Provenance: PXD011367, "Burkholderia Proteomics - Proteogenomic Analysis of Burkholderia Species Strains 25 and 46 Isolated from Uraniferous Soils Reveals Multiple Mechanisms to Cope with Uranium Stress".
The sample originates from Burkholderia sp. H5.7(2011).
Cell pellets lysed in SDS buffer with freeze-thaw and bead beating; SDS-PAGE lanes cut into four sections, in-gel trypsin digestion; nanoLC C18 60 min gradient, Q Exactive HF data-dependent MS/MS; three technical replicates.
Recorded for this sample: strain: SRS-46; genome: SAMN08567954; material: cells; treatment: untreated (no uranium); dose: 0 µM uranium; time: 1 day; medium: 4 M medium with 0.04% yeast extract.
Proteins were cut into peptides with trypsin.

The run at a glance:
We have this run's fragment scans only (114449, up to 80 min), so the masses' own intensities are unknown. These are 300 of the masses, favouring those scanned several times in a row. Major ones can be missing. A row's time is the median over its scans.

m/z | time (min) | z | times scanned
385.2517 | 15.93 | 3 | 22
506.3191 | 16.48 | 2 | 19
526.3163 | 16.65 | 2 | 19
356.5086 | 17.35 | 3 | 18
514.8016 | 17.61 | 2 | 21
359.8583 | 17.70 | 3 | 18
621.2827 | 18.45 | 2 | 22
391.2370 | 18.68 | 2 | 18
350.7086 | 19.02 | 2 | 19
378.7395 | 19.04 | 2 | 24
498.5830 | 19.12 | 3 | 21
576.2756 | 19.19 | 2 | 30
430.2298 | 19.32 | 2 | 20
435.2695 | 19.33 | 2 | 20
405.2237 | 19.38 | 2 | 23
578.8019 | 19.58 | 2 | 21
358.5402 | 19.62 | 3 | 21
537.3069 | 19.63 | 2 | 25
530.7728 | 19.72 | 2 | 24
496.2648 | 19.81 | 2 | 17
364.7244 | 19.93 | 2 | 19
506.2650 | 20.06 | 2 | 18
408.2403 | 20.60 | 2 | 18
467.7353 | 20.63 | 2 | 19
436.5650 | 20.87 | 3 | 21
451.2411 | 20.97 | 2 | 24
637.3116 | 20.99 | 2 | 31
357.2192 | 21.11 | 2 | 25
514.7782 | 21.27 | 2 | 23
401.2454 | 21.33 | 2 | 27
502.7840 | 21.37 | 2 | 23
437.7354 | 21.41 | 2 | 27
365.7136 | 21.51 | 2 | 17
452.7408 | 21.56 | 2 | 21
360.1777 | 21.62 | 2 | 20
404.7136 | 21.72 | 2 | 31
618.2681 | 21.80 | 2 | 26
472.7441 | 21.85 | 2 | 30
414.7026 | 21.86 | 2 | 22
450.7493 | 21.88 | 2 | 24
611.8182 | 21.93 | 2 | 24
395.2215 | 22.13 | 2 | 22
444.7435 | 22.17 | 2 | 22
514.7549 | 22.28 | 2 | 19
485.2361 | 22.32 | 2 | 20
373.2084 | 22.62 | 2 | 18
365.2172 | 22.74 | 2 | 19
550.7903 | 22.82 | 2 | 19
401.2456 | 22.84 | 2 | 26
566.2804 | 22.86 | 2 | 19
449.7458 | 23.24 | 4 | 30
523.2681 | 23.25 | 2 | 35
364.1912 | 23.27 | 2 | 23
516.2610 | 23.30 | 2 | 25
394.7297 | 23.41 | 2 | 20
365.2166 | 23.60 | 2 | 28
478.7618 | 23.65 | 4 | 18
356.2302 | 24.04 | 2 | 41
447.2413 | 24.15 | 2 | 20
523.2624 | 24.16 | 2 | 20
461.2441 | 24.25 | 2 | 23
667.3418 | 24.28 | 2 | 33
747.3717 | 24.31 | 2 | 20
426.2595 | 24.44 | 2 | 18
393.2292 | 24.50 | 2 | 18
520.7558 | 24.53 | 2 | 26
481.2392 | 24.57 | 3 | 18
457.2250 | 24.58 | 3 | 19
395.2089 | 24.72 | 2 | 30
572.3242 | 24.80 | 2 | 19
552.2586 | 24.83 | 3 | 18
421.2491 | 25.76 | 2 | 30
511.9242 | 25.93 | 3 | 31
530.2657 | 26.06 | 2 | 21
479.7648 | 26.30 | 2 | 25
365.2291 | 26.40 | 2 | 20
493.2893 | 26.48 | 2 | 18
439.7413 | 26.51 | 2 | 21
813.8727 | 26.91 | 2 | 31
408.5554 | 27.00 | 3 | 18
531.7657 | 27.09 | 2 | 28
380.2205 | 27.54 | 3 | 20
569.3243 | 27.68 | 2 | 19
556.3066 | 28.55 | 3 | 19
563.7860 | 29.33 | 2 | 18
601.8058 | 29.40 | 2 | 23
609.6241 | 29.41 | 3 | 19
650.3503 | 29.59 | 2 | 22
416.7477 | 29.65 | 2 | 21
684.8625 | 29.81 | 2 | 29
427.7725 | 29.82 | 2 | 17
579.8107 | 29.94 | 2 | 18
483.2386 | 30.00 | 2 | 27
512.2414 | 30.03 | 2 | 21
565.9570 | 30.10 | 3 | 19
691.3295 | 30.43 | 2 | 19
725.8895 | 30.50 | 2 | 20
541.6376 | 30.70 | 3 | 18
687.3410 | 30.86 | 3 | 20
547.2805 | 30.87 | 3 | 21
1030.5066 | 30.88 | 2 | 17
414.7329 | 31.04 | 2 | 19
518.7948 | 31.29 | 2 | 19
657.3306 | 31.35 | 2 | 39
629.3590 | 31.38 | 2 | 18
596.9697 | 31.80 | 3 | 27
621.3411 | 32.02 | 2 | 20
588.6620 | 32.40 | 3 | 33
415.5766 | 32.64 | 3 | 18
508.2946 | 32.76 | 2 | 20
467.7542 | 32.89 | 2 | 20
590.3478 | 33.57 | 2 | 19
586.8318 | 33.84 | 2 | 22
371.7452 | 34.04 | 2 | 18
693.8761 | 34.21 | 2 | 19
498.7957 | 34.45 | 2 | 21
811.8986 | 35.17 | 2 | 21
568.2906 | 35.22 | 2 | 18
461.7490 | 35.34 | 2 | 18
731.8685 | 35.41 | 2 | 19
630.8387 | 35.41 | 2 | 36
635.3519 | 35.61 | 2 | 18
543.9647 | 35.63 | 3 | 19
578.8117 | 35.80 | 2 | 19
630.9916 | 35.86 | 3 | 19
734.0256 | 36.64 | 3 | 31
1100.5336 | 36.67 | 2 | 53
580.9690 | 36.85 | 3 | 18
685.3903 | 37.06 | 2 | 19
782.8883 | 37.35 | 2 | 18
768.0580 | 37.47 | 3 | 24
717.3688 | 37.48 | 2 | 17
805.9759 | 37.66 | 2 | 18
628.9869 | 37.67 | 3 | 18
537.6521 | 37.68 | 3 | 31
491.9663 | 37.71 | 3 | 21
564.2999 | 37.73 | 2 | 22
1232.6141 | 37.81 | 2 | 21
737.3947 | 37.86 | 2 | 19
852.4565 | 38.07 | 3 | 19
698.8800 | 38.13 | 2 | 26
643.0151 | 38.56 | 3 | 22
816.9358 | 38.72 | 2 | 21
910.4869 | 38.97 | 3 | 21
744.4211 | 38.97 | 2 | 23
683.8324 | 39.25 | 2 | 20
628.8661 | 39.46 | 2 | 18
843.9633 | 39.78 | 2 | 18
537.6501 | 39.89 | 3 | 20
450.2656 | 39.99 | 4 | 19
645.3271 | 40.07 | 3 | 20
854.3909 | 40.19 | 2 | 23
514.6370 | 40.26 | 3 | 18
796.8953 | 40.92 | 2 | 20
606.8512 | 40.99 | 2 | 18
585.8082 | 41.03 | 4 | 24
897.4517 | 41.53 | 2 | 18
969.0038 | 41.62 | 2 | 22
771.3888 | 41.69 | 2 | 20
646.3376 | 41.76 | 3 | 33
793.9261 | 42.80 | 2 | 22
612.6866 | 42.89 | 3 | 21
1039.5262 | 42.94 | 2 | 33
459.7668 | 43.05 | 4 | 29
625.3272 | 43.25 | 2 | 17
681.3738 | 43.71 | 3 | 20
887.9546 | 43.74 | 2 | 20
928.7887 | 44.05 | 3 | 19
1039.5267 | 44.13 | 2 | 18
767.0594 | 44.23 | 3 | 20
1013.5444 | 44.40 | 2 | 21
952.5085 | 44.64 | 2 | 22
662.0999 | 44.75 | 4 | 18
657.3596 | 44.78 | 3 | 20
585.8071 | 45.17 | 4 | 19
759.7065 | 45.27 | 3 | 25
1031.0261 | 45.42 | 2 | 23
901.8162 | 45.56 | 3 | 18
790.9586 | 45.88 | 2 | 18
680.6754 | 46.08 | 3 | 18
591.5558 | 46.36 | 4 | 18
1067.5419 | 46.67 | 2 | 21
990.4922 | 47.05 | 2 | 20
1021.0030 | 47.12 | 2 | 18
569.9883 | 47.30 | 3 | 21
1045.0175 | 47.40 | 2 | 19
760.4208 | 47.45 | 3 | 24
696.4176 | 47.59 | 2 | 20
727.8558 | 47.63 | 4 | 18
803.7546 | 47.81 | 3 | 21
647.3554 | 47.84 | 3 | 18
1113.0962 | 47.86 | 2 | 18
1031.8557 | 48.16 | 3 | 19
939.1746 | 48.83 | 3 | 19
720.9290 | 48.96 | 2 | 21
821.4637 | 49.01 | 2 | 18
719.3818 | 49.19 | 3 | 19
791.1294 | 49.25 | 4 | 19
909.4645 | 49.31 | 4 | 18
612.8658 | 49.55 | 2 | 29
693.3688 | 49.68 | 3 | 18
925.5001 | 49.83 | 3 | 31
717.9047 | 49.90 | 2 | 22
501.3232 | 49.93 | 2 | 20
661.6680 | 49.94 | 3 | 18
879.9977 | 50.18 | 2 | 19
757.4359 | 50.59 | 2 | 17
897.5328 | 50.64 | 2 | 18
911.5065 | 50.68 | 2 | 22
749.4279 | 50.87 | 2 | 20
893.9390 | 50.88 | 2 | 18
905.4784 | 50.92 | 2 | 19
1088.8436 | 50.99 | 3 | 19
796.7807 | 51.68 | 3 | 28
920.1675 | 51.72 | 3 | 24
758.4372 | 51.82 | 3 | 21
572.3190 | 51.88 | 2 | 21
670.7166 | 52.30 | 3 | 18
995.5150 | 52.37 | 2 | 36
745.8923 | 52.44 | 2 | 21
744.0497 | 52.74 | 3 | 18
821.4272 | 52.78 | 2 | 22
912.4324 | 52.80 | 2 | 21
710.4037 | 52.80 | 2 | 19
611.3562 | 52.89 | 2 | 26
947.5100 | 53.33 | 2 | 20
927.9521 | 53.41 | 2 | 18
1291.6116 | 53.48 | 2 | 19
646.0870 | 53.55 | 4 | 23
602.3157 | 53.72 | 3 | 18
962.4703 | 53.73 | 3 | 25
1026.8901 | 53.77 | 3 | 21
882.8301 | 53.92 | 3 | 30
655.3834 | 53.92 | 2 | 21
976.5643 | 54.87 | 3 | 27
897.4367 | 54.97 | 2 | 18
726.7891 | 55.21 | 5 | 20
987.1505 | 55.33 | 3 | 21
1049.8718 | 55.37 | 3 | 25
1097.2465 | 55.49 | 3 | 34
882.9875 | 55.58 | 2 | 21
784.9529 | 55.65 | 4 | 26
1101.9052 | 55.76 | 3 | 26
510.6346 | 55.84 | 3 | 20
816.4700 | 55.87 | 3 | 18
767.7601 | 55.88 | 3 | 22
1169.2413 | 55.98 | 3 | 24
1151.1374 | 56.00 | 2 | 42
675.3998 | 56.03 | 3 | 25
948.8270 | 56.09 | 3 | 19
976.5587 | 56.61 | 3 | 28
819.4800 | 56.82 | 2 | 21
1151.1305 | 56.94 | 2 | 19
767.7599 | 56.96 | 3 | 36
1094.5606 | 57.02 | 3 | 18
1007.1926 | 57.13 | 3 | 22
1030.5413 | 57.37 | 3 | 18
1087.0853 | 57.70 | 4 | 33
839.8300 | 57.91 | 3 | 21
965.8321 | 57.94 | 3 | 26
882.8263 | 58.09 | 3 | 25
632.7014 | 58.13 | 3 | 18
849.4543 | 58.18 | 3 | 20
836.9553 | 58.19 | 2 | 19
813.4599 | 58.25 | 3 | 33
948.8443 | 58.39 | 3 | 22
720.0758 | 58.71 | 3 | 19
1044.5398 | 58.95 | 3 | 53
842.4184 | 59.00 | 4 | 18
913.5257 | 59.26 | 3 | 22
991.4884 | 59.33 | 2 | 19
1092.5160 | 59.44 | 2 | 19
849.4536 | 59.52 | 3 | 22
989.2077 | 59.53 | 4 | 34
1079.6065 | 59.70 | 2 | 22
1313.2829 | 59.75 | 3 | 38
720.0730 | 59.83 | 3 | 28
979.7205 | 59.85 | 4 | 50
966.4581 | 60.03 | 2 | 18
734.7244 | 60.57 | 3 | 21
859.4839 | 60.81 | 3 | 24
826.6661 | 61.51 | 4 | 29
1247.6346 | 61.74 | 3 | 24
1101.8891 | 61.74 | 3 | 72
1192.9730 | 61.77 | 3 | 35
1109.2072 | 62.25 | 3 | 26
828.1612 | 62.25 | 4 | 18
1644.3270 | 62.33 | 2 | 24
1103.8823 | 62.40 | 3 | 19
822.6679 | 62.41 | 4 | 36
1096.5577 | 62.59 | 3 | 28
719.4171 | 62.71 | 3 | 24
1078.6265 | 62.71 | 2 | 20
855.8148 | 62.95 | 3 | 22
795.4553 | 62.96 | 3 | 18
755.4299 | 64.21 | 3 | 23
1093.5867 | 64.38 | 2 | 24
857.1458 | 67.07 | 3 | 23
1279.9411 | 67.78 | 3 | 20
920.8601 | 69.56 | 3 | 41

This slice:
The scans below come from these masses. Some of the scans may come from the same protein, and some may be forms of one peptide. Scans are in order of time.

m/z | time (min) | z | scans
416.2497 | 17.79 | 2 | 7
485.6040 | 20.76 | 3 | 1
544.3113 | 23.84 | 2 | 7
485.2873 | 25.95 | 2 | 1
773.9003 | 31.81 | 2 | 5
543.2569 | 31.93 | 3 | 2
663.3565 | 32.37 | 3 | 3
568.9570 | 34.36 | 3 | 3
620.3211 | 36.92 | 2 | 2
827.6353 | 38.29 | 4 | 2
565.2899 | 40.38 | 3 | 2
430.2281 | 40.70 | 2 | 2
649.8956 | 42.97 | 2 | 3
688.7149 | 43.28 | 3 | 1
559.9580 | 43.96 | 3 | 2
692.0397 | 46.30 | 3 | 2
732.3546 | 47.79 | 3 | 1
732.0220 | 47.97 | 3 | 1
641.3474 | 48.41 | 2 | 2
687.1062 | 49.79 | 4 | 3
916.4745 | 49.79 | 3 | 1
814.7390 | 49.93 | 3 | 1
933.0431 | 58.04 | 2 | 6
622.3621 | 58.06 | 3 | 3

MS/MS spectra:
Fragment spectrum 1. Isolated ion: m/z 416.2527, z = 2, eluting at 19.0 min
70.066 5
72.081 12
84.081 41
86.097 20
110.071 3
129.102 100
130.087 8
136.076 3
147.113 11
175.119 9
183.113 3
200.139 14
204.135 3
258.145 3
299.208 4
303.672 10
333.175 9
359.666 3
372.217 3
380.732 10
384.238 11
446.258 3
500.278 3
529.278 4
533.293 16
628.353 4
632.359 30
Sequence: AKVSIGEK, almost certain
Marked peaks:
* 147.113 = y1
* 333.175 = y3
* 446.258 = y4
* 533.293 = y5
* 632.359 = y6
* 380.732 = y7++
* 200.139 = b2
* 299.208 = b3
* 129.102 = y1-H2O
* 130.087 = y1-NH3
* 258.145 = y2-H2O
* 372.217 = y7-NH3++
* 183.113 = b2-NH3
* 72.081 = immonium V
* 84.081 = immonium K-NH3
* 86.097 = immonium L/I

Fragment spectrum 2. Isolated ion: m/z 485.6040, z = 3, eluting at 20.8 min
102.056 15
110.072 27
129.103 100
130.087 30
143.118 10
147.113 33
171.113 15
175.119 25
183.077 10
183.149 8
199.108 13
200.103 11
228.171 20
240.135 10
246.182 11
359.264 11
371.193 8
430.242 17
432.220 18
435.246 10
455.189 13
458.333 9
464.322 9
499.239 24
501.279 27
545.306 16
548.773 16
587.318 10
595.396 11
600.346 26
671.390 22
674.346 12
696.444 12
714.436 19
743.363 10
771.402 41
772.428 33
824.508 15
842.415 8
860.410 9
Sequence: KEGAGSTGATHVLVK, almost certain
Marked peaks:
* 147.113 = y1
* 246.182 = y2
* 359.264 = y3
* 458.333 = y4
* 595.396 = y5
* 696.444 = y6
* 824.508 = y8
* 860.410 = b10
* 499.239 = b11++
* 548.773 = b12++
* 129.103 = y1-H2O
* 130.087 = y1-NH3
* 228.171 = y2-H2O
* 240.135 = b2-H2O
* 842.415 = b10-H2O
* 102.056 = immonium E
* 110.072 = immonium H

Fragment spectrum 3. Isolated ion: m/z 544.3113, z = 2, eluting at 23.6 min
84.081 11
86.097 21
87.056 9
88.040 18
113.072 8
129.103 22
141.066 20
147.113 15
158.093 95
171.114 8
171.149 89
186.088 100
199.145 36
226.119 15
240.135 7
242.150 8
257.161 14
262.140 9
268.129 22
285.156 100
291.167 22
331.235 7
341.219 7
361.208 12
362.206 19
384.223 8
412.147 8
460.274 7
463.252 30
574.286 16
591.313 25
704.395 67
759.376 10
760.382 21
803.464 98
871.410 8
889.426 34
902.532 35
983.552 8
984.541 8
Sequence: NAVVIQTASGK, almost certain
Marked peaks:
* 147.113 = y1
* 291.167 = y3
* 362.206 = y4
* 463.252 = y5
* 591.313 = y6
* 704.395 = y7
* 803.464 = y8
* 902.532 = y9
* 186.088 = b2
* 285.156 = b3
* 384.223 = b4
* 129.103 = y1-H2O
* 574.286 = y6-NH3
* 268.129 = b3-NH3
* 87.056 = a1
* 158.093 = a2
* 257.161 = a3
* 171.114 = int AV
* 242.150 = int IQ
* 341.219 = int VIQ
* 84.081 = immonium K-NH3
* 86.097 = immonium L/I
Likely also present: VVEGQDVVDK, 2+, precursor 544.29. Ions: b2 199.145, y2 262.140, y3 361.208, y4 460.274, y7 760.382, y8 889.426

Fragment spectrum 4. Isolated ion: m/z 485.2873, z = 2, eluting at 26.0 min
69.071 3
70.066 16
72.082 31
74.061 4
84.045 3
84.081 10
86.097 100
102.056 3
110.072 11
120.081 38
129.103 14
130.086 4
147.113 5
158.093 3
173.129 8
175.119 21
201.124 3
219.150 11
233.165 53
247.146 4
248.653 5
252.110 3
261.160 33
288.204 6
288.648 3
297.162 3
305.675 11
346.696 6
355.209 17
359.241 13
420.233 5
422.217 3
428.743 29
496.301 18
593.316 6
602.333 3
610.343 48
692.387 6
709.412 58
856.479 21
Sequence: IFVNHALR, almost certain
Marked peaks:
* 175.119 = y1
* 288.204 = y2
* 359.241 = y3
* 496.301 = y4
* 248.653 = y4++
* 610.343 = y5
* 305.675 = y5++
* 709.412 = y6
* 355.209 = y6++
* 856.479 = y7
* 428.743 = y7++
* 261.160 = b2
* 158.093 = y1-NH3
* 692.387 = y6-NH3
* 346.696 = y6-NH3++
* 420.233 = y7-NH3++
* 593.316 = b5-H2O
* 297.162 = b5-H2O++
* 233.165 = a2
* 219.150 = int FV-CO
* 247.146 = int FV
* 252.110 = int NH
* 422.217 = int VNHA
* 72.082 = immonium V
* 86.097 = immonium L/I
* 110.072 = immonium H
* 120.081 = immonium F

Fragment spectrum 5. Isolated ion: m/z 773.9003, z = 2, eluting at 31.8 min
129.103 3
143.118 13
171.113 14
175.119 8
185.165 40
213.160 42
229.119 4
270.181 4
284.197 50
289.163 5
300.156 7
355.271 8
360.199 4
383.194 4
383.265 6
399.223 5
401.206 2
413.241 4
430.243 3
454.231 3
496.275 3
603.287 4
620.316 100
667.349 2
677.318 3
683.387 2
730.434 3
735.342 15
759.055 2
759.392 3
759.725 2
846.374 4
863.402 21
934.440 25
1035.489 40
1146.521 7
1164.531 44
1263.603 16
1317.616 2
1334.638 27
Sequence: IVAVETAQDPYANR, almost certain
Marked peaks:
* 175.119 = y1
* 289.163 = y2
* 360.199 = y3
* 620.316 = y5
* 735.342 = y6
* 863.402 = y7
* 934.440 = y8
* 1035.489 = y9
* 1164.531 = y10
* 1263.603 = y11
* 1334.638 = y12
* 213.160 = b2
* 284.197 = b3
* 383.265 = b4
* 603.287 = y5-NH3
* 846.374 = y7-NH3
* 1146.521 = y10-H2O
* 1317.616 = y12-NH3
* 185.165 = a2
* 355.271 = a4
* 143.118 = int VA-CO
* 171.113 = int VA
* 229.119 = int VE
* 270.181 = int VAV
* 300.156 = int AVE
* 399.223 = int VAVE
* 401.206 = int AVET

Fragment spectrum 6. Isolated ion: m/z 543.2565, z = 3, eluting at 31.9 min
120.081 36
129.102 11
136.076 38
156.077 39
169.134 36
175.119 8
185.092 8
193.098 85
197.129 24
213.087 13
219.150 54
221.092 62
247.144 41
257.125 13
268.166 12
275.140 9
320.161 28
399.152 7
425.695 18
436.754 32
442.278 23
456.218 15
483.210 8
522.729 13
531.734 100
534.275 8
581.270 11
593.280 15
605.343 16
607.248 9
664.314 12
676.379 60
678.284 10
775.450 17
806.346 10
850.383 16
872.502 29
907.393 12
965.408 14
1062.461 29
Sequence: GYVFVPDGEAHAQTH, almost certain
Marked peaks:
* 156.077 = y1
* 257.125 = y2
* 193.098 = y3++
* 456.218 = y4
* 593.280 = y5
* 664.314 = y6
* 850.383 = y8
* 425.695 = y8++
* 965.408 = y9
* 483.210 = y9++
* 1062.461 = y10
* 531.734 = y10++
* 581.270 = y11++
* 221.092 = b2
* 320.161 = b3
* 522.729 = y10-H2O++
* 169.134 = int VP-CO
* 185.092 = int PD-CO
* 197.129 = int VP
* 213.087 = int PD
* 219.150 = int VF-CO
* 247.144 = int VF
* 399.152 = int PDGE
* 607.248 = int PDGEAH
* 120.081 = immonium F
* 136.076 = immonium Y

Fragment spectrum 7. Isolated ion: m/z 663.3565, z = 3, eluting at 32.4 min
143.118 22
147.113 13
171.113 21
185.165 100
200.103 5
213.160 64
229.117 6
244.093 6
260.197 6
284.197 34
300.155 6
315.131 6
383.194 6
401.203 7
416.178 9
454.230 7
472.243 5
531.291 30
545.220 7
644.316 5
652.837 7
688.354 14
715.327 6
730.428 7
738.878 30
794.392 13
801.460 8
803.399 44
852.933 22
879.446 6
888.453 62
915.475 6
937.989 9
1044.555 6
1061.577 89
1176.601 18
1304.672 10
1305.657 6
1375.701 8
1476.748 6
Against scan 5, this peptide measures about 441.26 Da heavier. Recurring here: that scan's b2 and b3. Moved by the same mass: scan 5's y2 to 730.428 (y6 here), y3 to 801.460 (y7 here), y5 to 1061.577 (y9 here), y6 to 1176.601 (y10 here), y7 to 1304.672 (y11 here).
Sequence: IVAVETAQDPYANREALK, almost certain
Marked peaks:
* 147.113 = y1
* 260.197 = y2
* 730.428 = y6
* 801.460 = y7
* 1061.577 = y9
* 531.291 = y9++
* 1176.601 = y10
* 1304.672 = y11
* 652.837 = y11++
* 1375.701 = y12
* 688.354 = y12++
* 1476.748 = y13
* 738.878 = y13++
* 803.399 = y14++
* 852.933 = y15++
* 888.453 = y16++
* 937.989 = y17++
* 213.160 = b2
* 284.197 = b3
* 1044.555 = y9-NH3
* 644.316 = y11-NH3++
* 794.392 = y14-H2O++
* 879.446 = y16-H2O++
* 185.165 = a2
* 143.118 = int VA-CO
* 171.113 = int VA
* 200.103 = int AQ
* 229.117 = int VE
* 244.093 = int QD
* 300.155 = int AVE
* 315.131 = int AQD
* 401.203 = int AVET
* 416.178 = int TAQD

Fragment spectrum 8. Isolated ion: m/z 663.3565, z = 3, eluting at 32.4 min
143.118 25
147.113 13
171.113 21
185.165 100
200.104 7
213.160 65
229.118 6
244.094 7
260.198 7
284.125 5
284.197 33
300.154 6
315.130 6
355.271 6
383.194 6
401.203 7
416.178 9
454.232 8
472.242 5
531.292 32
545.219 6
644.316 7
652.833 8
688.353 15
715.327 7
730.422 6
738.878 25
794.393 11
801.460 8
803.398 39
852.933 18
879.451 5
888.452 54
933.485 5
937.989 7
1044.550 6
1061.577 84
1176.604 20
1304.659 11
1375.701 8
Same precursor as scan 7 and at about the same time. Shared peaks include scan 7's y11++, y12, y12++, y13++, y14++, y15++, y16++ and y17++.
Sequence: IVAVETAQDPYANREALK, almost certain
Marked peaks:
* 147.113 = y1
* 260.198 = y2
* 730.422 = y6
* 801.460 = y7
* 1061.577 = y9
* 531.292 = y9++
* 1176.604 = y10
* 1304.659 = y11
* 652.833 = y11++
* 1375.701 = y12
* 688.353 = y12++
* 738.878 = y13++
* 803.398 = y14++
* 852.933 = y15++
* 888.452 = y16++
* 937.989 = y17++
* 213.160 = b2
* 284.197 = b3
* 1044.550 = y9-NH3
* 644.316 = y11-NH3++
* 794.393 = y14-H2O++
* 879.451 = y16-H2O++
* 185.165 = a2
* 143.118 = int VA-CO
* 171.113 = int VA
* 200.104 = int AQ
* 229.118 = int VE
* 244.094 = int QD
* 300.154 = int AVE
* 315.130 = int AQD
* 401.203 = int AVET
* 416.178 = int TAQD

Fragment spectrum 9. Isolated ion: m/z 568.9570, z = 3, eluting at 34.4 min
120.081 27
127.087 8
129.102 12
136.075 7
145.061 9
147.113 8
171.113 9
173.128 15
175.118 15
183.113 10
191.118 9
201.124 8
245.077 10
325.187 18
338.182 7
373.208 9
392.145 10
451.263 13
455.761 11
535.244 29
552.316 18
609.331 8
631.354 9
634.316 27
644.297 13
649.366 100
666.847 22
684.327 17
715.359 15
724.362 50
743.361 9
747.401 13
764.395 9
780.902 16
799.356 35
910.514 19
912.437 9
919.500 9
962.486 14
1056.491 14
Sequence: GSIDDRVPTDPTIYR, almost certain
Marked peaks:
* 175.118 = y1
* 338.182 = y2
* 451.263 = y3
* 552.316 = y4
* 649.366 = y5
* 325.187 = y5++
* 764.395 = y6
* 962.486 = y8
* 609.331 = y10++
* 666.847 = y11++
* 724.362 = y12++
* 780.902 = y13++
* 145.061 = b2
* 644.297 = b6
* 743.361 = b7
* 1056.491 = b10
* 631.354 = y5-H2O
* 715.359 = y12-H2O++
* 173.128 = int SI-CO
* 183.113 = int SI-H2O
* 201.124 = int SI
* 136.075 = immonium Y

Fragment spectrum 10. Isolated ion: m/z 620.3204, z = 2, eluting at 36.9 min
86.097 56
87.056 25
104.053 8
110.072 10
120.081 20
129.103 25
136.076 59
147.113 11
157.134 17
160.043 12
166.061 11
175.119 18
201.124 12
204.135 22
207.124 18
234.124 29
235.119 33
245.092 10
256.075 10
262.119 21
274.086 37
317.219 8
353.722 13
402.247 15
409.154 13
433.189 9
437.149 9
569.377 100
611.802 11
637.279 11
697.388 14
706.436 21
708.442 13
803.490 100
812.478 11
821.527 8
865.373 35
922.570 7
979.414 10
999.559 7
Sequence: [Formyl]-MNYPHPIIAR, highly likely
Marked peaks:
* 175.119 = y1
* 569.377 = y5
* 706.436 = y6
* 353.722 = y6++
* 803.490 = y7
* 402.247 = y7++
* 160.043 = b1
* 274.086 = b2
* 437.149 = b3
* 256.075 = b2-H2O
* 409.154 = a3
* 611.802 = prec-NH3++
* 207.124 = int PH-CO
* 235.119 = int PH
* 86.097 = immonium L/I
* 87.056 = immonium N
* 104.053 = immonium M
* 110.072 = immonium H
* 136.076 = immonium Y

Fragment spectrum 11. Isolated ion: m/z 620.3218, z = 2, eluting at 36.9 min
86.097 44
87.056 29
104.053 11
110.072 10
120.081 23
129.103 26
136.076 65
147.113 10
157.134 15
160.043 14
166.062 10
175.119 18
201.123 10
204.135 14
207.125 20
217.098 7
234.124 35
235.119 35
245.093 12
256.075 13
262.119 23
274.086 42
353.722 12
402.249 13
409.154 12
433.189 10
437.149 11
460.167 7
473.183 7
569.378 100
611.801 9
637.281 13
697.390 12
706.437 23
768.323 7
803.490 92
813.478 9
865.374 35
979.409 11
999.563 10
The same precursor as scan 10 and at about the same time. Shared peaks include scan 10's b2, b3, y1, y5, y6, y6++, y7 and y7++.
Sequence: [Formyl]-MNYPHPIIAR, highly likely
Marked peaks:
* 175.119 = y1
* 569.378 = y5
* 706.437 = y6
* 353.722 = y6++
* 803.490 = y7
* 402.249 = y7++
* 160.043 = b1
* 274.086 = b2
* 437.149 = b3
* 256.075 = b2-H2O
* 409.154 = a3
* 611.801 = prec-NH3++
* 207.125 = int PH-CO
* 235.119 = int PH
* 86.097 = immonium L/I
* 87.056 = immonium N
* 104.053 = immonium M
* 110.072 = immonium H
* 136.076 = immonium Y

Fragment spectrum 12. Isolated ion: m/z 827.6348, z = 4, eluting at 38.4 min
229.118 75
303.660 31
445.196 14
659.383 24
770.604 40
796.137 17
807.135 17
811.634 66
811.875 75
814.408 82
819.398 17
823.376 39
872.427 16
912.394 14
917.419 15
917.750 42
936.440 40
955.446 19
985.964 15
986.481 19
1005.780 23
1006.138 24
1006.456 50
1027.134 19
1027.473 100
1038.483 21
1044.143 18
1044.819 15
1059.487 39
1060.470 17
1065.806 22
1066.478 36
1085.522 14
Sequence: none found

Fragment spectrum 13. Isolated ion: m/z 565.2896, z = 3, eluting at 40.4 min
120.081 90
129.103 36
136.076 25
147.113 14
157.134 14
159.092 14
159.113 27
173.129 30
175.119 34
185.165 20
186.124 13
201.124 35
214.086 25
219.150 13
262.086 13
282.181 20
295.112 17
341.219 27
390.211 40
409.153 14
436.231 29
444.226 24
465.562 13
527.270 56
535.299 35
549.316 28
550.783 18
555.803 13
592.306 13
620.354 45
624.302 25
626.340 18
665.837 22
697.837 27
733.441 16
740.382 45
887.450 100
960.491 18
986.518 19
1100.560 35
Sequence: ISVFM[Oxidation]NVFNVHSQR, almost certain
Marked peaks:
* 175.119 = y1
* 390.211 = y3
* 527.270 = y4
* 626.340 = y5
* 740.382 = y6
* 887.450 = y7
* 444.226 = y7++
* 986.518 = y8
* 1100.560 = y9
* 550.783 = y9++
* 624.302 = y10++
* 697.837 = y11++
* 465.562 = y11+++
* 201.124 = b2
* 592.306 = y10-CH4SO++
* 665.837 = y11-CH4SO++
* 282.181 = b3-H2O
* 173.129 = a2
* 262.086 = int M[Oxidation]N
* 295.112 = int FM[Oxidation]
* 409.153 = int FM[Oxidation]N
* 120.081 = immonium F
Likely also present: VHAQVPAAGELAIFNR, 3+, precursor 564.98. Ions: b4 436.231, b5 535.299, y4 549.316, y5 620.354, y6 733.441, b10 960.491

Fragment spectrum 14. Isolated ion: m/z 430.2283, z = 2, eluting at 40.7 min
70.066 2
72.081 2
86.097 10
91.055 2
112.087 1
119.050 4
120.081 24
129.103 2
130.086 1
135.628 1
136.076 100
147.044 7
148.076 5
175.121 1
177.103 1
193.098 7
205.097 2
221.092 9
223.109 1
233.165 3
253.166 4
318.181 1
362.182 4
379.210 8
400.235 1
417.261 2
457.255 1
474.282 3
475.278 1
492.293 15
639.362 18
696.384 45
Sequence: YGFIRFG, almost certain
Marked peaks:
* 223.109 = y2
* 379.210 = y3
* 492.293 = y4
* 639.362 = y5
* 696.384 = y6
* 221.092 = b2
* 205.097 = y2-H2O
* 362.182 = y3-NH3
* 474.282 = y4-H2O
* 193.098 = a2
* 318.181 = int GFI
* 417.261 = int FIR
* 86.097 = immonium L/I
* 112.087 = immonium R-NH3
* 120.081 = immonium F
* 136.076 = immonium Y

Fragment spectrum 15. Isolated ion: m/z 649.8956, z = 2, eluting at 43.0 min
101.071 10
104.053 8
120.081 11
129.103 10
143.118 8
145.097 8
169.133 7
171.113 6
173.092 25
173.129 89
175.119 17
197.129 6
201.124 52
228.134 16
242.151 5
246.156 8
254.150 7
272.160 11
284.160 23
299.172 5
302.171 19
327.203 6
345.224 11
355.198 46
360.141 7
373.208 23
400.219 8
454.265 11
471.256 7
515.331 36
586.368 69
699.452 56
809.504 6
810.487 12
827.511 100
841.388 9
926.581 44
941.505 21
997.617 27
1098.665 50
Sequence: TVTAVQIAGLVAR, almost certain
Marked peaks:
* 175.119 = y1
* 246.156 = y2
* 345.224 = y3
* 515.331 = y5
* 586.368 = y6
* 699.452 = y7
* 827.511 = y8
* 926.581 = y9
* 997.617 = y10
* 1098.665 = y11
* 201.124 = b2
* 302.171 = b3
* 373.208 = b4
* 810.487 = y8-NH3
* 284.160 = b3-H2O
* 355.198 = b4-H2O
* 454.265 = b5-H2O
* 173.129 = a2
* 143.118 = int AV-CO
* 145.097 = int TA-CO
* 171.113 = int AV
* 173.092 = int TA
* 228.134 = int VQ
* 242.151 = int QI
* 254.150 = int VTA-H2O
* 272.160 = int VTA
* 299.172 = int AVQ
* 400.219 = int TAVQ
* 101.071 = immonium Q

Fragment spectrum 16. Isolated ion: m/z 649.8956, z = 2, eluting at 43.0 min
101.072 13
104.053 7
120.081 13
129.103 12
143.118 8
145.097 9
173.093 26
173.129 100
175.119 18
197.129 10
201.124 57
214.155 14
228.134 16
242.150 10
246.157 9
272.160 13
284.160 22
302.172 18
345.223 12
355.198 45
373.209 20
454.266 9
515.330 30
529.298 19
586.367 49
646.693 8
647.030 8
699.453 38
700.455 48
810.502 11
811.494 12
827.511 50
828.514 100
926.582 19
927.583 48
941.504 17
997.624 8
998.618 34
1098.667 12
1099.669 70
The same precursor as scan 15 and at about the same time. The peaks in common include that scan's y3, y5, y6, y7, y8, y9, y10 and y11.
Sequence: TVTAVQIAGLVAR, almost certain
Marked peaks:
* 175.119 = y1
* 246.157 = y2
* 345.223 = y3
* 515.330 = y5
* 586.367 = y6
* 699.453 = y7
* 827.511 = y8
* 926.582 = y9
* 997.624 = y10
* 1098.667 = y11
* 201.124 = b2
* 302.172 = b3
* 373.209 = b4
* 284.160 = b3-H2O
* 355.198 = b4-H2O
* 454.266 = b5-H2O
* 173.129 = a2
* 145.097 = int TA-CO
* 173.093 = int TA
* 214.155 = int QI-CO
* 228.134 = int VQ
* 242.150 = int QI
* 272.160 = int VTA
* 101.072 = immonium Q

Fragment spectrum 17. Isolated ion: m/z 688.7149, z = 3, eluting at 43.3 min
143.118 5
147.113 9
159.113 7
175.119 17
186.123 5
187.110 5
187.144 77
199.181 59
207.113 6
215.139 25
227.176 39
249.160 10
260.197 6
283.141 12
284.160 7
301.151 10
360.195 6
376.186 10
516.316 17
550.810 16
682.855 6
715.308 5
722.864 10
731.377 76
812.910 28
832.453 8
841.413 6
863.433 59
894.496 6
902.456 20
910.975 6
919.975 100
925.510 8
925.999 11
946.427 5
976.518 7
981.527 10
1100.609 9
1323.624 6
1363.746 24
Sequence: TLSVDGKPATLSSSEFALLK, highly likely
Marked peaks:
* 147.113 = y1
* 260.197 = y2
* 187.144 = y3++
* 894.496 = y8
* 981.527 = y9
* 1363.746 = y13
* 832.453 = y16++
* 925.510 = y18++
* 215.139 = b2
* 284.160 = b3-H2O
* 301.151 = int DGK

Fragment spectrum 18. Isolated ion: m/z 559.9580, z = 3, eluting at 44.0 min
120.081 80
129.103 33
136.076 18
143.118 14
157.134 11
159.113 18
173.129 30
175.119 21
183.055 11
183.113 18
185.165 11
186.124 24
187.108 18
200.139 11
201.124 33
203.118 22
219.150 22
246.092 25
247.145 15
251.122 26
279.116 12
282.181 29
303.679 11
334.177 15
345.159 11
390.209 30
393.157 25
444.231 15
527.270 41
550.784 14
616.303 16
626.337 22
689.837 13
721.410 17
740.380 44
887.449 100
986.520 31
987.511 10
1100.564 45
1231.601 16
Relative to scan 13, the neutral mass is about 15.99 Da lighter. Shared peaks include scan 13's y4, y5, y6, y7, y7++, y8, y9 and y9++. Moved by the same mass, divided by the ion's charge: scan 13's y10++ to 616.303, y11++ to 689.837.
Sequence: ISVFMNVFNVHSQR, almost certain
Marked peaks:
* 175.119 = y1
* 390.209 = y3
* 527.270 = y4
* 626.337 = y5
* 740.380 = y6
* 887.449 = y7
* 444.231 = y7++
* 986.520 = y8
* 1100.564 = y9
* 550.784 = y9++
* 1231.601 = y10
* 616.303 = y10++
* 689.837 = y11++
* 201.124 = b2
* 183.113 = b2-H2O
* 282.181 = b3-H2O
* 173.129 = a2
* 159.113 = int SV-CO
* 187.108 = int SV
* 219.150 = int VF-CO
* 246.092 = int MN
* 247.145 = int VF
* 251.122 = int FM-CO
* 279.116 = int FM
* 334.177 = int SVF
* 345.159 = int MNV
* 393.157 = int FMN
* 120.081 = immonium F

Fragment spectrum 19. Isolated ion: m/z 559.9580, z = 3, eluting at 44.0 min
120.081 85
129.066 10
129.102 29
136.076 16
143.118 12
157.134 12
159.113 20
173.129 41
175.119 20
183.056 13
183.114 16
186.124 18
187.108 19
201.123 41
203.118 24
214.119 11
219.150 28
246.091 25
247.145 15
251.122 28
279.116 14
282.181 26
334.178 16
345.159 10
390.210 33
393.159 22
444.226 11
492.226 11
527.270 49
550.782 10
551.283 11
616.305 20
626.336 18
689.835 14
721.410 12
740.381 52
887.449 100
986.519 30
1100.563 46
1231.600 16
Same precursor as scan 18 and at about the same time. The peaks in common include scan 18's y7, y7++, y8, y9, y9++, y10, y10++ and y11++.
Sequence: ISVFMNVFNVHSQR, almost certain
Marked peaks:
* 175.119 = y1
* 390.210 = y3
* 527.270 = y4
* 626.336 = y5
* 740.381 = y6
* 887.449 = y7
* 444.226 = y7++
* 986.519 = y8
* 1100.563 = y9
* 550.782 = y9++
* 1231.600 = y10
* 616.305 = y10++
* 689.835 = y11++
* 201.123 = b2
* 183.114 = b2-H2O
* 282.181 = b3-H2O
* 173.129 = a2
* 159.113 = int SV-CO
* 186.124 = int NV-CO
* 187.108 = int SV
* 214.119 = int NV
* 219.150 = int VF-CO
* 246.091 = int MN
* 247.145 = int VF
* 251.122 = int FM-CO
* 279.116 = int FM
* 334.178 = int SVF
* 345.159 = int MNV
* 393.159 = int FMN
* 492.226 = int VFMN
* 120.081 = immonium F
* 551.283 = y9++ isotope

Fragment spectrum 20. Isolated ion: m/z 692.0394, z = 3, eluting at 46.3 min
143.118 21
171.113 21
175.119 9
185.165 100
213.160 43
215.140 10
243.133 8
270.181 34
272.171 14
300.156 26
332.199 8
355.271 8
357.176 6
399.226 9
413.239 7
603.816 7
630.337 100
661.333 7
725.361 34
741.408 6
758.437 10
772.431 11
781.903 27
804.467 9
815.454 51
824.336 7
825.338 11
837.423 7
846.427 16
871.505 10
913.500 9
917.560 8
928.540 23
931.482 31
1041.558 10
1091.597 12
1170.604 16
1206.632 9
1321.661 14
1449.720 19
Sequence: IVGLELGADDYLGKPFNPR, almost certain
Marked peaks:
* 175.119 = y1
* 272.171 = y2
* 630.337 = y5
* 758.437 = y6
* 815.454 = y7
* 928.540 = y8
* 1091.597 = y9
* 1206.632 = y10
* 603.816 = y10++
* 1321.661 = y11
* 661.333 = y11++
* 1449.720 = y13
* 725.361 = y13++
* 781.903 = y14++
* 846.427 = y15++
* 931.482 = y17++
* 213.160 = b2
* 270.181 = b3
* 741.408 = y6-NH3
* 837.423 = y15-H2O++
* 185.165 = a2
* 143.118 = int GL-CO
* 171.113 = int GL
* 215.140 = int LE-CO
* 243.133 = int LE
* 300.156 = int GLE
* 357.176 = int LGAD
* 399.226 = int VGLE
* 413.239 = int GLEL

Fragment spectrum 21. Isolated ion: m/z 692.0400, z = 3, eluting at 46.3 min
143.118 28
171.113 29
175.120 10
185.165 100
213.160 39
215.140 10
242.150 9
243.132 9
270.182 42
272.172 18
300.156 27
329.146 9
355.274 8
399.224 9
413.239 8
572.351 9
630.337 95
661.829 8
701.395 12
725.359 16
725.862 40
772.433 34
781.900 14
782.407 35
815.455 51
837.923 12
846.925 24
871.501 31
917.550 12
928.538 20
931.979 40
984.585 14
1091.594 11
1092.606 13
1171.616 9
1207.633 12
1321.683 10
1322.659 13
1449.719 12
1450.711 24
Same precursor as scan 20 and at about the same time. Shared peaks include scan 20's y2, y5, y7, y8, y9, y13, y13++ and y14++.
Sequence: IVGLELGADDYLGKPFNPR, almost certain
Marked peaks:
* 175.120 = y1
* 272.172 = y2
* 630.337 = y5
* 815.455 = y7
* 928.538 = y8
* 1091.594 = y9
* 1449.719 = y13
* 725.359 = y13++
* 781.900 = y14++
* 213.160 = b2
* 270.182 = b3
* 185.165 = a2
* 143.118 = int GL-CO
* 171.113 = int GL
* 215.140 = int LE-CO
* 242.150 = int LGA
* 243.132 = int LE
* 300.156 = int GLE
* 399.224 = int VGLE
* 413.239 = int GLEL
* 1092.606 = y9 isotope

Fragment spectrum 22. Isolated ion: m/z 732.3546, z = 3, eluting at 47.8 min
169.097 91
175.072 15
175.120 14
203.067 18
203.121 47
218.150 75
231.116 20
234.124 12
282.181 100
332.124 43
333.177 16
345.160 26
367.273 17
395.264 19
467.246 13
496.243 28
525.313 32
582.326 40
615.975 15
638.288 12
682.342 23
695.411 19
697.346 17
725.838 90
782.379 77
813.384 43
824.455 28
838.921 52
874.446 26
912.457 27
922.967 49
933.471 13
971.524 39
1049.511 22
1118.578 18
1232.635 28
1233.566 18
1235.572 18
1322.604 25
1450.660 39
Sequence: DSFPALLGASGEHVMSVYDAK at M+1, almost certain
Marked peaks:
* 218.150 = y2
* 333.177 = y3
* 496.243 = y4
* 682.342 = y6
* 813.384 = y7
* 912.457 = y8
* 1049.511 = y9
* 1235.572 = y11
* 1322.604 = y12
* 1450.660 = y14
* 725.838 = y14++
* 782.379 = y15++
* 838.921 = y16++
* 874.446 = y17++
* 922.967 = y18++
* 203.067 = b2
* 332.124 = b3-H2O
* 175.072 = a2
* 169.097 = int PA
* 203.121 = int VM-CO
* 231.116 = int VM
* 282.181 = int PAL
* 395.264 = int PALL

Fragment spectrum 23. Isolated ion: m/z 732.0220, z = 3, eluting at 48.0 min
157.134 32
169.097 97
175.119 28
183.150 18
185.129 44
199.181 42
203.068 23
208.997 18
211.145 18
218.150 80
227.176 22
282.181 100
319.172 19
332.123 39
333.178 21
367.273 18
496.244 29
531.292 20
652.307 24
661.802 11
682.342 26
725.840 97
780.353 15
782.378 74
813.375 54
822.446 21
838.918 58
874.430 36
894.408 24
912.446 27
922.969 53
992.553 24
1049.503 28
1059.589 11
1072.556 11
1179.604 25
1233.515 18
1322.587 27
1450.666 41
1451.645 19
Sequence: DSFPALLGASGEHVMSVYDAK, almost certain
Marked peaks:
* 218.150 = y2
* 333.178 = y3
* 496.244 = y4
* 682.342 = y6
* 813.375 = y7
* 912.446 = y8
* 1049.503 = y9
* 1322.587 = y12
* 661.802 = y12++
* 1450.666 = y14
* 725.840 = y14++
* 782.378 = y15++
* 838.918 = y16++
* 874.430 = y17++
* 922.969 = y18++
* 203.068 = b2
* 332.123 = b3-H2O
* 157.134 = int AL-CO
* 169.097 = int PA
* 185.129 = int AL
* 199.181 = int LL-CO
* 227.176 = int LL
* 282.181 = int PAL

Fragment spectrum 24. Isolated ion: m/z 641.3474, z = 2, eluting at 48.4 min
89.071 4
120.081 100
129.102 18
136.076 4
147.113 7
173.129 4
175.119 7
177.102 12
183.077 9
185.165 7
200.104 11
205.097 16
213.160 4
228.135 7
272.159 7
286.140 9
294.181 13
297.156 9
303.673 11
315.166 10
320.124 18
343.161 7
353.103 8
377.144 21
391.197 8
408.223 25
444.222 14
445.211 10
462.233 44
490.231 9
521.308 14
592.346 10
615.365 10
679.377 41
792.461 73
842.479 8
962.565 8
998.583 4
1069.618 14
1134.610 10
Sequence: FGDGIISAINFK, almost certain
Marked peaks:
* 147.113 = y1
* 294.181 = y2
* 408.223 = y3
* 521.308 = y4
* 592.346 = y5
* 679.377 = y6
* 792.461 = y7
* 962.565 = y9
* 1134.610 = y11
* 205.097 = b2
* 320.124 = b3
* 377.144 = b4
* 490.231 = b5
* 129.102 = y1-H2O
* 391.197 = y3-NH3
* 177.102 = a2
* 462.233 = a5
* 228.135 = int IN
* 272.159 = int ISA
* 286.140 = int DGI
* 343.161 = int GDGI
* 120.081 = immonium F

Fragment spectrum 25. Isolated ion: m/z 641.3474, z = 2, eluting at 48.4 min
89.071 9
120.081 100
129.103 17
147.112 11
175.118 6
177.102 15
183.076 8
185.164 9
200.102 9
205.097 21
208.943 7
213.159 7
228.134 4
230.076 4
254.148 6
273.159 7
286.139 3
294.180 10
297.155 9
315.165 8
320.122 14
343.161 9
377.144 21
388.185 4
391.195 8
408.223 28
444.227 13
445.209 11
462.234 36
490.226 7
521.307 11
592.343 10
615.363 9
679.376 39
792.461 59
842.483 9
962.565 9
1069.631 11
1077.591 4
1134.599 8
The same precursor as scan 24 and at about the same time. The peaks in common include scan 24's y1, y2, y3, y4, y5, y6, y7 and y9.
Sequence: FGDGIISAINFK, almost certain
Marked peaks:
* 147.112 = y1
* 294.180 = y2
* 408.223 = y3
* 521.307 = y4
* 592.343 = y5
* 679.376 = y6
* 792.461 = y7
* 962.565 = y9
* 1077.591 = y10
* 205.097 = b2
* 320.122 = b3
* 377.144 = b4
* 490.226 = b5
* 129.103 = y1-H2O
* 391.195 = y3-NH3
* 177.102 = a2
* 462.234 = a5
* 228.134 = int IN
* 230.076 = int GDG
* 286.139 = int DGI
* 343.161 = int GDGI
* 120.081 = immonium F

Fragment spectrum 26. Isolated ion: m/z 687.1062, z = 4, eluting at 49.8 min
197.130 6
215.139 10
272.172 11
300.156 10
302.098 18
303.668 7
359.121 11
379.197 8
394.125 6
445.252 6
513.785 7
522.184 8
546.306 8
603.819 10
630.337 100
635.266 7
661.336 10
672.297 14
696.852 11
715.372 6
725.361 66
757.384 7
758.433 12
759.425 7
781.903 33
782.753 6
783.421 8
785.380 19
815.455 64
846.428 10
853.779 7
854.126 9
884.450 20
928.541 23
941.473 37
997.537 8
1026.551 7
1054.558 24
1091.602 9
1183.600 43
Compared with scan 21, the neutral mass is about 671.30 Da heavier. The peaks in common include that scan's y2, y5, y7, y8, y9, y13++ and y14++. Shifted by that mass: that scan's b2 to 884.450 (b8 here), b3 to 941.473 (b9 here).
Sequence: ADDVDRIVGLELGADDYLGKPFNPR, almost certain
Marked peaks:
* 272.172 = y2
* 630.337 = y5
* 758.433 = y6
* 815.455 = y7
* 928.541 = y8
* 1091.602 = y9
* 546.306 = y9++
* 603.819 = y10++
* 661.336 = y11++
* 696.852 = y12++
* 725.361 = y13++
* 781.903 = y14++
* 846.428 = y15++
* 853.779 = y23+++
* 302.098 = b3
* 672.297 = b6
* 785.380 = b7
* 884.450 = b8
* 941.473 = b9
* 1054.558 = b10
* 1183.600 = b11
* 757.384 = a7
* 300.156 = int GLE
* 359.121 = int GADD
* 394.125 = int DDY

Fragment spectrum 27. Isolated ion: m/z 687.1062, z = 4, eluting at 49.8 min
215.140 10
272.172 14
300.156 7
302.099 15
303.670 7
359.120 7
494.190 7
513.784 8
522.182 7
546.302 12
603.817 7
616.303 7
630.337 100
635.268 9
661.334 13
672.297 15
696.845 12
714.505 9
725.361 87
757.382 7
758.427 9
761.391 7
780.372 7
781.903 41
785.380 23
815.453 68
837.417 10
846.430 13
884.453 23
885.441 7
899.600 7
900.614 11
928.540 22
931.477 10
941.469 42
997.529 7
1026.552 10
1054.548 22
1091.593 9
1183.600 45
Same precursor as scan 26 and at about the same time. Shared peaks include scan 26's y9, y9++, y10++, y11++, y12++, y13++, y14++ and y15++.
Sequence: ADDVDRIVGLELGADDYLGKPFNPR, almost certain
Marked peaks:
* 272.172 = y2
* 630.337 = y5
* 758.427 = y6
* 815.453 = y7
* 928.540 = y8
* 1091.593 = y9
* 546.302 = y9++
* 603.817 = y10++
* 661.334 = y11++
* 696.845 = y12++
* 725.361 = y13++
* 781.903 = y14++
* 846.430 = y15++
* 931.477 = y17++
* 302.099 = b3
* 672.297 = b6
* 785.380 = b7
* 884.453 = b8
* 941.469 = b9
* 1054.548 = b10
* 1183.600 = b11
* 837.417 = y15-H2O++
* 757.382 = a7
* 300.156 = int GLE
* 359.120 = int GADD

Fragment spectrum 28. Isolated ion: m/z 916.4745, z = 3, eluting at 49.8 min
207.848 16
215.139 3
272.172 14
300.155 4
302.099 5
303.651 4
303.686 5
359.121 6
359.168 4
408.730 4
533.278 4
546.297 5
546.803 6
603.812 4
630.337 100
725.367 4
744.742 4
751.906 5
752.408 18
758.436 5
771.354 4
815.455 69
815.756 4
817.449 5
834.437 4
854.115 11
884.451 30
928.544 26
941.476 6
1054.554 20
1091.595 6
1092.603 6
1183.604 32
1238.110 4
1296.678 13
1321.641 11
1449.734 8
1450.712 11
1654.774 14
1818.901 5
Sequence: ADDVDRIVGLELGADDYLGKPFNPR at M+2, almost certain
Marked peaks:
* 272.172 = y2
* 533.278 = y4
* 630.337 = y5
* 758.436 = y6
* 815.455 = y7
* 928.544 = y8
* 1091.595 = y9
* 546.297 = y9++
* 603.812 = y10++
* 1321.641 = y11
* 1449.734 = y13
* 725.367 = y13++
* 302.099 = b3
* 884.451 = b8
* 941.476 = b9
* 1054.554 = b10
* 1183.604 = b11
* 1296.678 = b12
* 1654.774 = b16
* 300.155 = int GLE
* 359.121 = int GADD
* 546.803 = y9++ isotope
* 1092.603 = y9 isotope

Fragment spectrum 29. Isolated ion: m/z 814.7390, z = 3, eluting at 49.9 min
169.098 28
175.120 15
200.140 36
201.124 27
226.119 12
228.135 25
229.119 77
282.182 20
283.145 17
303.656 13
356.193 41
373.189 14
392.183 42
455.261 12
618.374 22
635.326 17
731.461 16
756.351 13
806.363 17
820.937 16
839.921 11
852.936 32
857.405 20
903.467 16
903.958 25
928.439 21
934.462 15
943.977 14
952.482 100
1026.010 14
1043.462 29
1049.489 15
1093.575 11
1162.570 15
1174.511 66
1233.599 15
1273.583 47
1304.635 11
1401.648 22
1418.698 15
Sequence: VEYFPGAFLNAAIDKASTENER, almost certain
Marked peaks:
* 175.120 = y1
* 806.363 = y7
* 934.462 = y8
* 1049.489 = y9
* 1162.570 = y10
* 1233.599 = y11
* 1304.635 = y12
* 1418.698 = y13
* 839.921 = y15++
* 903.958 = y17++
* 952.482 = y18++
* 1026.010 = y19++
* 229.119 = b2
* 392.183 = b3
* 1401.648 = y13-NH3
* 943.977 = y18-NH3++
* 201.124 = a2
* 200.140 = int KA
* 226.119 = int PGA
* 228.135 = int LN
* 373.189 = int FPGA

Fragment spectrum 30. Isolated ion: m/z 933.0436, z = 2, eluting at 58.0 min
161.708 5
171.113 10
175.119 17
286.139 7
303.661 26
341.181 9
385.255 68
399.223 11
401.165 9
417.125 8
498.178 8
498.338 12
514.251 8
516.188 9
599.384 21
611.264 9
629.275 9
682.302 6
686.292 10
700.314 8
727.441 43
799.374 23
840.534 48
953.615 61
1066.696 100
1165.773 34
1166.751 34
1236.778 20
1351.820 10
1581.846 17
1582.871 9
Sequence: LGLDDDAVLLLQTIPLR, almost certain
Marked peaks:
* 175.119 = y1
* 385.255 = y3
* 498.338 = y4
* 599.384 = y5
* 727.441 = y6
* 840.534 = y7
* 953.615 = y8
* 1066.696 = y9
* 1165.773 = y10
* 1351.820 = y12
* 171.113 = b2
* 399.223 = b4
* 514.251 = b5
* 629.275 = b6
* 700.314 = b7
* 799.374 = b8
* 611.264 = b6-H2O
* 682.302 = b7-H2O
* 286.139 = int GLD
* 401.165 = int GLDD
* 417.125 = int DDDA

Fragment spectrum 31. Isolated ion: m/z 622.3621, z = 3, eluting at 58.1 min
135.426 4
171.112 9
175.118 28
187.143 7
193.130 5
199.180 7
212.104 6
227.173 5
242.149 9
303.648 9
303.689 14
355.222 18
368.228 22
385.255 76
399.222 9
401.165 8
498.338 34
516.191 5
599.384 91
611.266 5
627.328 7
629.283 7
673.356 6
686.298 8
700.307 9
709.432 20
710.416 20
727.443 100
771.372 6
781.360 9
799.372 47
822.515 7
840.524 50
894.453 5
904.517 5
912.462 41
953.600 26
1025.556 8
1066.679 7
The same neutral mass as scan 30, in a different charge state and at about the same time. Recurring here: scan 30's y1, y3, y4, y5, y6, y7, y8 and y9.
Sequence: LGLDDDAVLLLQTIPLR, almost certain
Marked peaks:
* 175.118 = y1
* 385.255 = y3
* 193.130 = y3++
* 498.338 = y4
* 599.384 = y5
* 727.443 = y6
* 840.524 = y7
* 953.600 = y8
* 1066.679 = y9
* 171.112 = b2
* 399.222 = b4
* 629.283 = b6
* 700.307 = b7
* 799.372 = b8
* 912.462 = b9
* 1025.556 = b10
* 368.228 = y3-NH3
* 709.432 = y6-H2O
* 710.416 = y6-NH3
* 355.222 = y6-H2O++
* 822.515 = y7-H2O
* 611.266 = b6-H2O
* 781.360 = b8-H2O
* 894.453 = b9-H2O
* 199.180 = int LL-CO
* 227.173 = int LL
* 242.149 = int LQ
* 401.165 = int GLDD

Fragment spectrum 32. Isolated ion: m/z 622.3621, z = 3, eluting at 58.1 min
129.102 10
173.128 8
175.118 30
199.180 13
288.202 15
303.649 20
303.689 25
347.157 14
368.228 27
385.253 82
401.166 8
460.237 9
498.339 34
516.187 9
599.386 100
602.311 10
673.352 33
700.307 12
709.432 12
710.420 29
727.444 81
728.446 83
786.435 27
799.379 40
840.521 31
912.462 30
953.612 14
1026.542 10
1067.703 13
The same precursor as scan 31 and at about the same time. Shared peaks include that scan's b9, y1, y3, y4, y5, y6, y7 and y8.
Sequence: LGLDDDAVLLLQTIPLR, highly likely / LDLDADAVVLLQTIPLR, less likely
Marked peaks under the best match:
* 175.118 = y1
* 288.202 = y2
* 385.253 = y3
* 498.339 = y4
* 599.386 = y5
* 727.444 = y6
* 840.521 = y7
* 953.612 = y8
* 700.307 = b7
* 799.379 = b8
* 912.462 = b9
* 368.228 = y3-NH3
* 709.432 = y6-H2O
* 710.420 = y6-NH3
* 401.166 = int GLDD

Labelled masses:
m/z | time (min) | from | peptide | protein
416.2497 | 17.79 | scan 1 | AKVSIGEK | psd
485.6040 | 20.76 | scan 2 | KEGAGSTGATHVLVK | MucB/RseB family protein (A0AA89CHK8)
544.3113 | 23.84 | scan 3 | NAVVIQTASGK | psd
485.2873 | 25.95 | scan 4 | IFVNHALR | ompR
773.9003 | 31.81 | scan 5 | IVAVETAQDPYANR | psd
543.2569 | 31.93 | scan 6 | GYVFVPDGEAHAQTH | ompR
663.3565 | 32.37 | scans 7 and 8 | IVAVETAQDPYANREALK | psd
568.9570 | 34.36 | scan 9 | GSIDDRVPTDPTIYR | cynS
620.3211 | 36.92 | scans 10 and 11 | [Formyl]-MNYPHPIIAR | psd
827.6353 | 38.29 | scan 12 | not assigned | -
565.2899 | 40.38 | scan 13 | ISVFM[Oxidation]NVFNVHSQR | psd
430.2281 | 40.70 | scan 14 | YGFIRFG | psd
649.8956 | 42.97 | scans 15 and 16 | TVTAVQIAGLVAR | psd
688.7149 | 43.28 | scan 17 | TLSVDGKPATLSSSEFALLK | ompR
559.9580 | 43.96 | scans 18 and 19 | ISVFMNVFNVHSQR | psd
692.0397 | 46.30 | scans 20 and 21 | IVGLELGADDYLGKPFNPR | ompR
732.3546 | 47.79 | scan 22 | DSFPALLGASGEHVMSVYDAK at M+1 | MucB/RseB family protein (A0AA89CHK8)
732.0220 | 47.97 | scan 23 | DSFPALLGASGEHVMSVYDAK | MucB/RseB family protein (A0AA89CHK8)
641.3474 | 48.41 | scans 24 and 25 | FGDGIISAINFK | a variant or close relative of cynS
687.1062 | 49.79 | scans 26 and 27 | ADDVDRIVGLELGADDYLGKPFNPR | ompR
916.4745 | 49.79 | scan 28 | ADDVDRIVGLELGADDYLGKPFNPR at M+2 | ompR
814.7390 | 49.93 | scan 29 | VEYFPGAFLNAAIDKASTENER | psd
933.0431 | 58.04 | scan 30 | LGLDDDAVLLLQTIPLR | cynS
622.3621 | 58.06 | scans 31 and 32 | LGLDDDAVLLLQTIPLR | cynS

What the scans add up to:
- Scans 1, 3, 5, 7, 8, 10, 11, 13, 14, 15, 16, 18, 19 and 29: 9 peptides of Phosphatidylserine decarboxylase proenzyme (psd, A0AAU8UEC8, Burkholderia ubonensis). These scans cover residues 1-10, 71-102, 112-157, 175-181 and 194-201 of its 214 residues.
- Scans 2, 22 and 23: 2 peptides of MucB/RseB family protein (DM43_2950, A0AA89CHK8, Burkholderia cepacia). These scans cover residues 131-151 and 305-319 of its 350 residues.
- Scans 4, 6, 17, 20, 21, 26, 27 and 28: 5 peptides of Response regulator (ompR, A0A102UNQ5, Burkholderia cepacia). These scans cover residues 84-108, 149-176 and 227-241 of its 241 residues.
- Scans 9, 24, 25, 30, 31 and 32: 3 peptides of Cyanate hydratase (cynS, A0A0J5WLJ7, Burkholderia cepacia) or of its close relatives.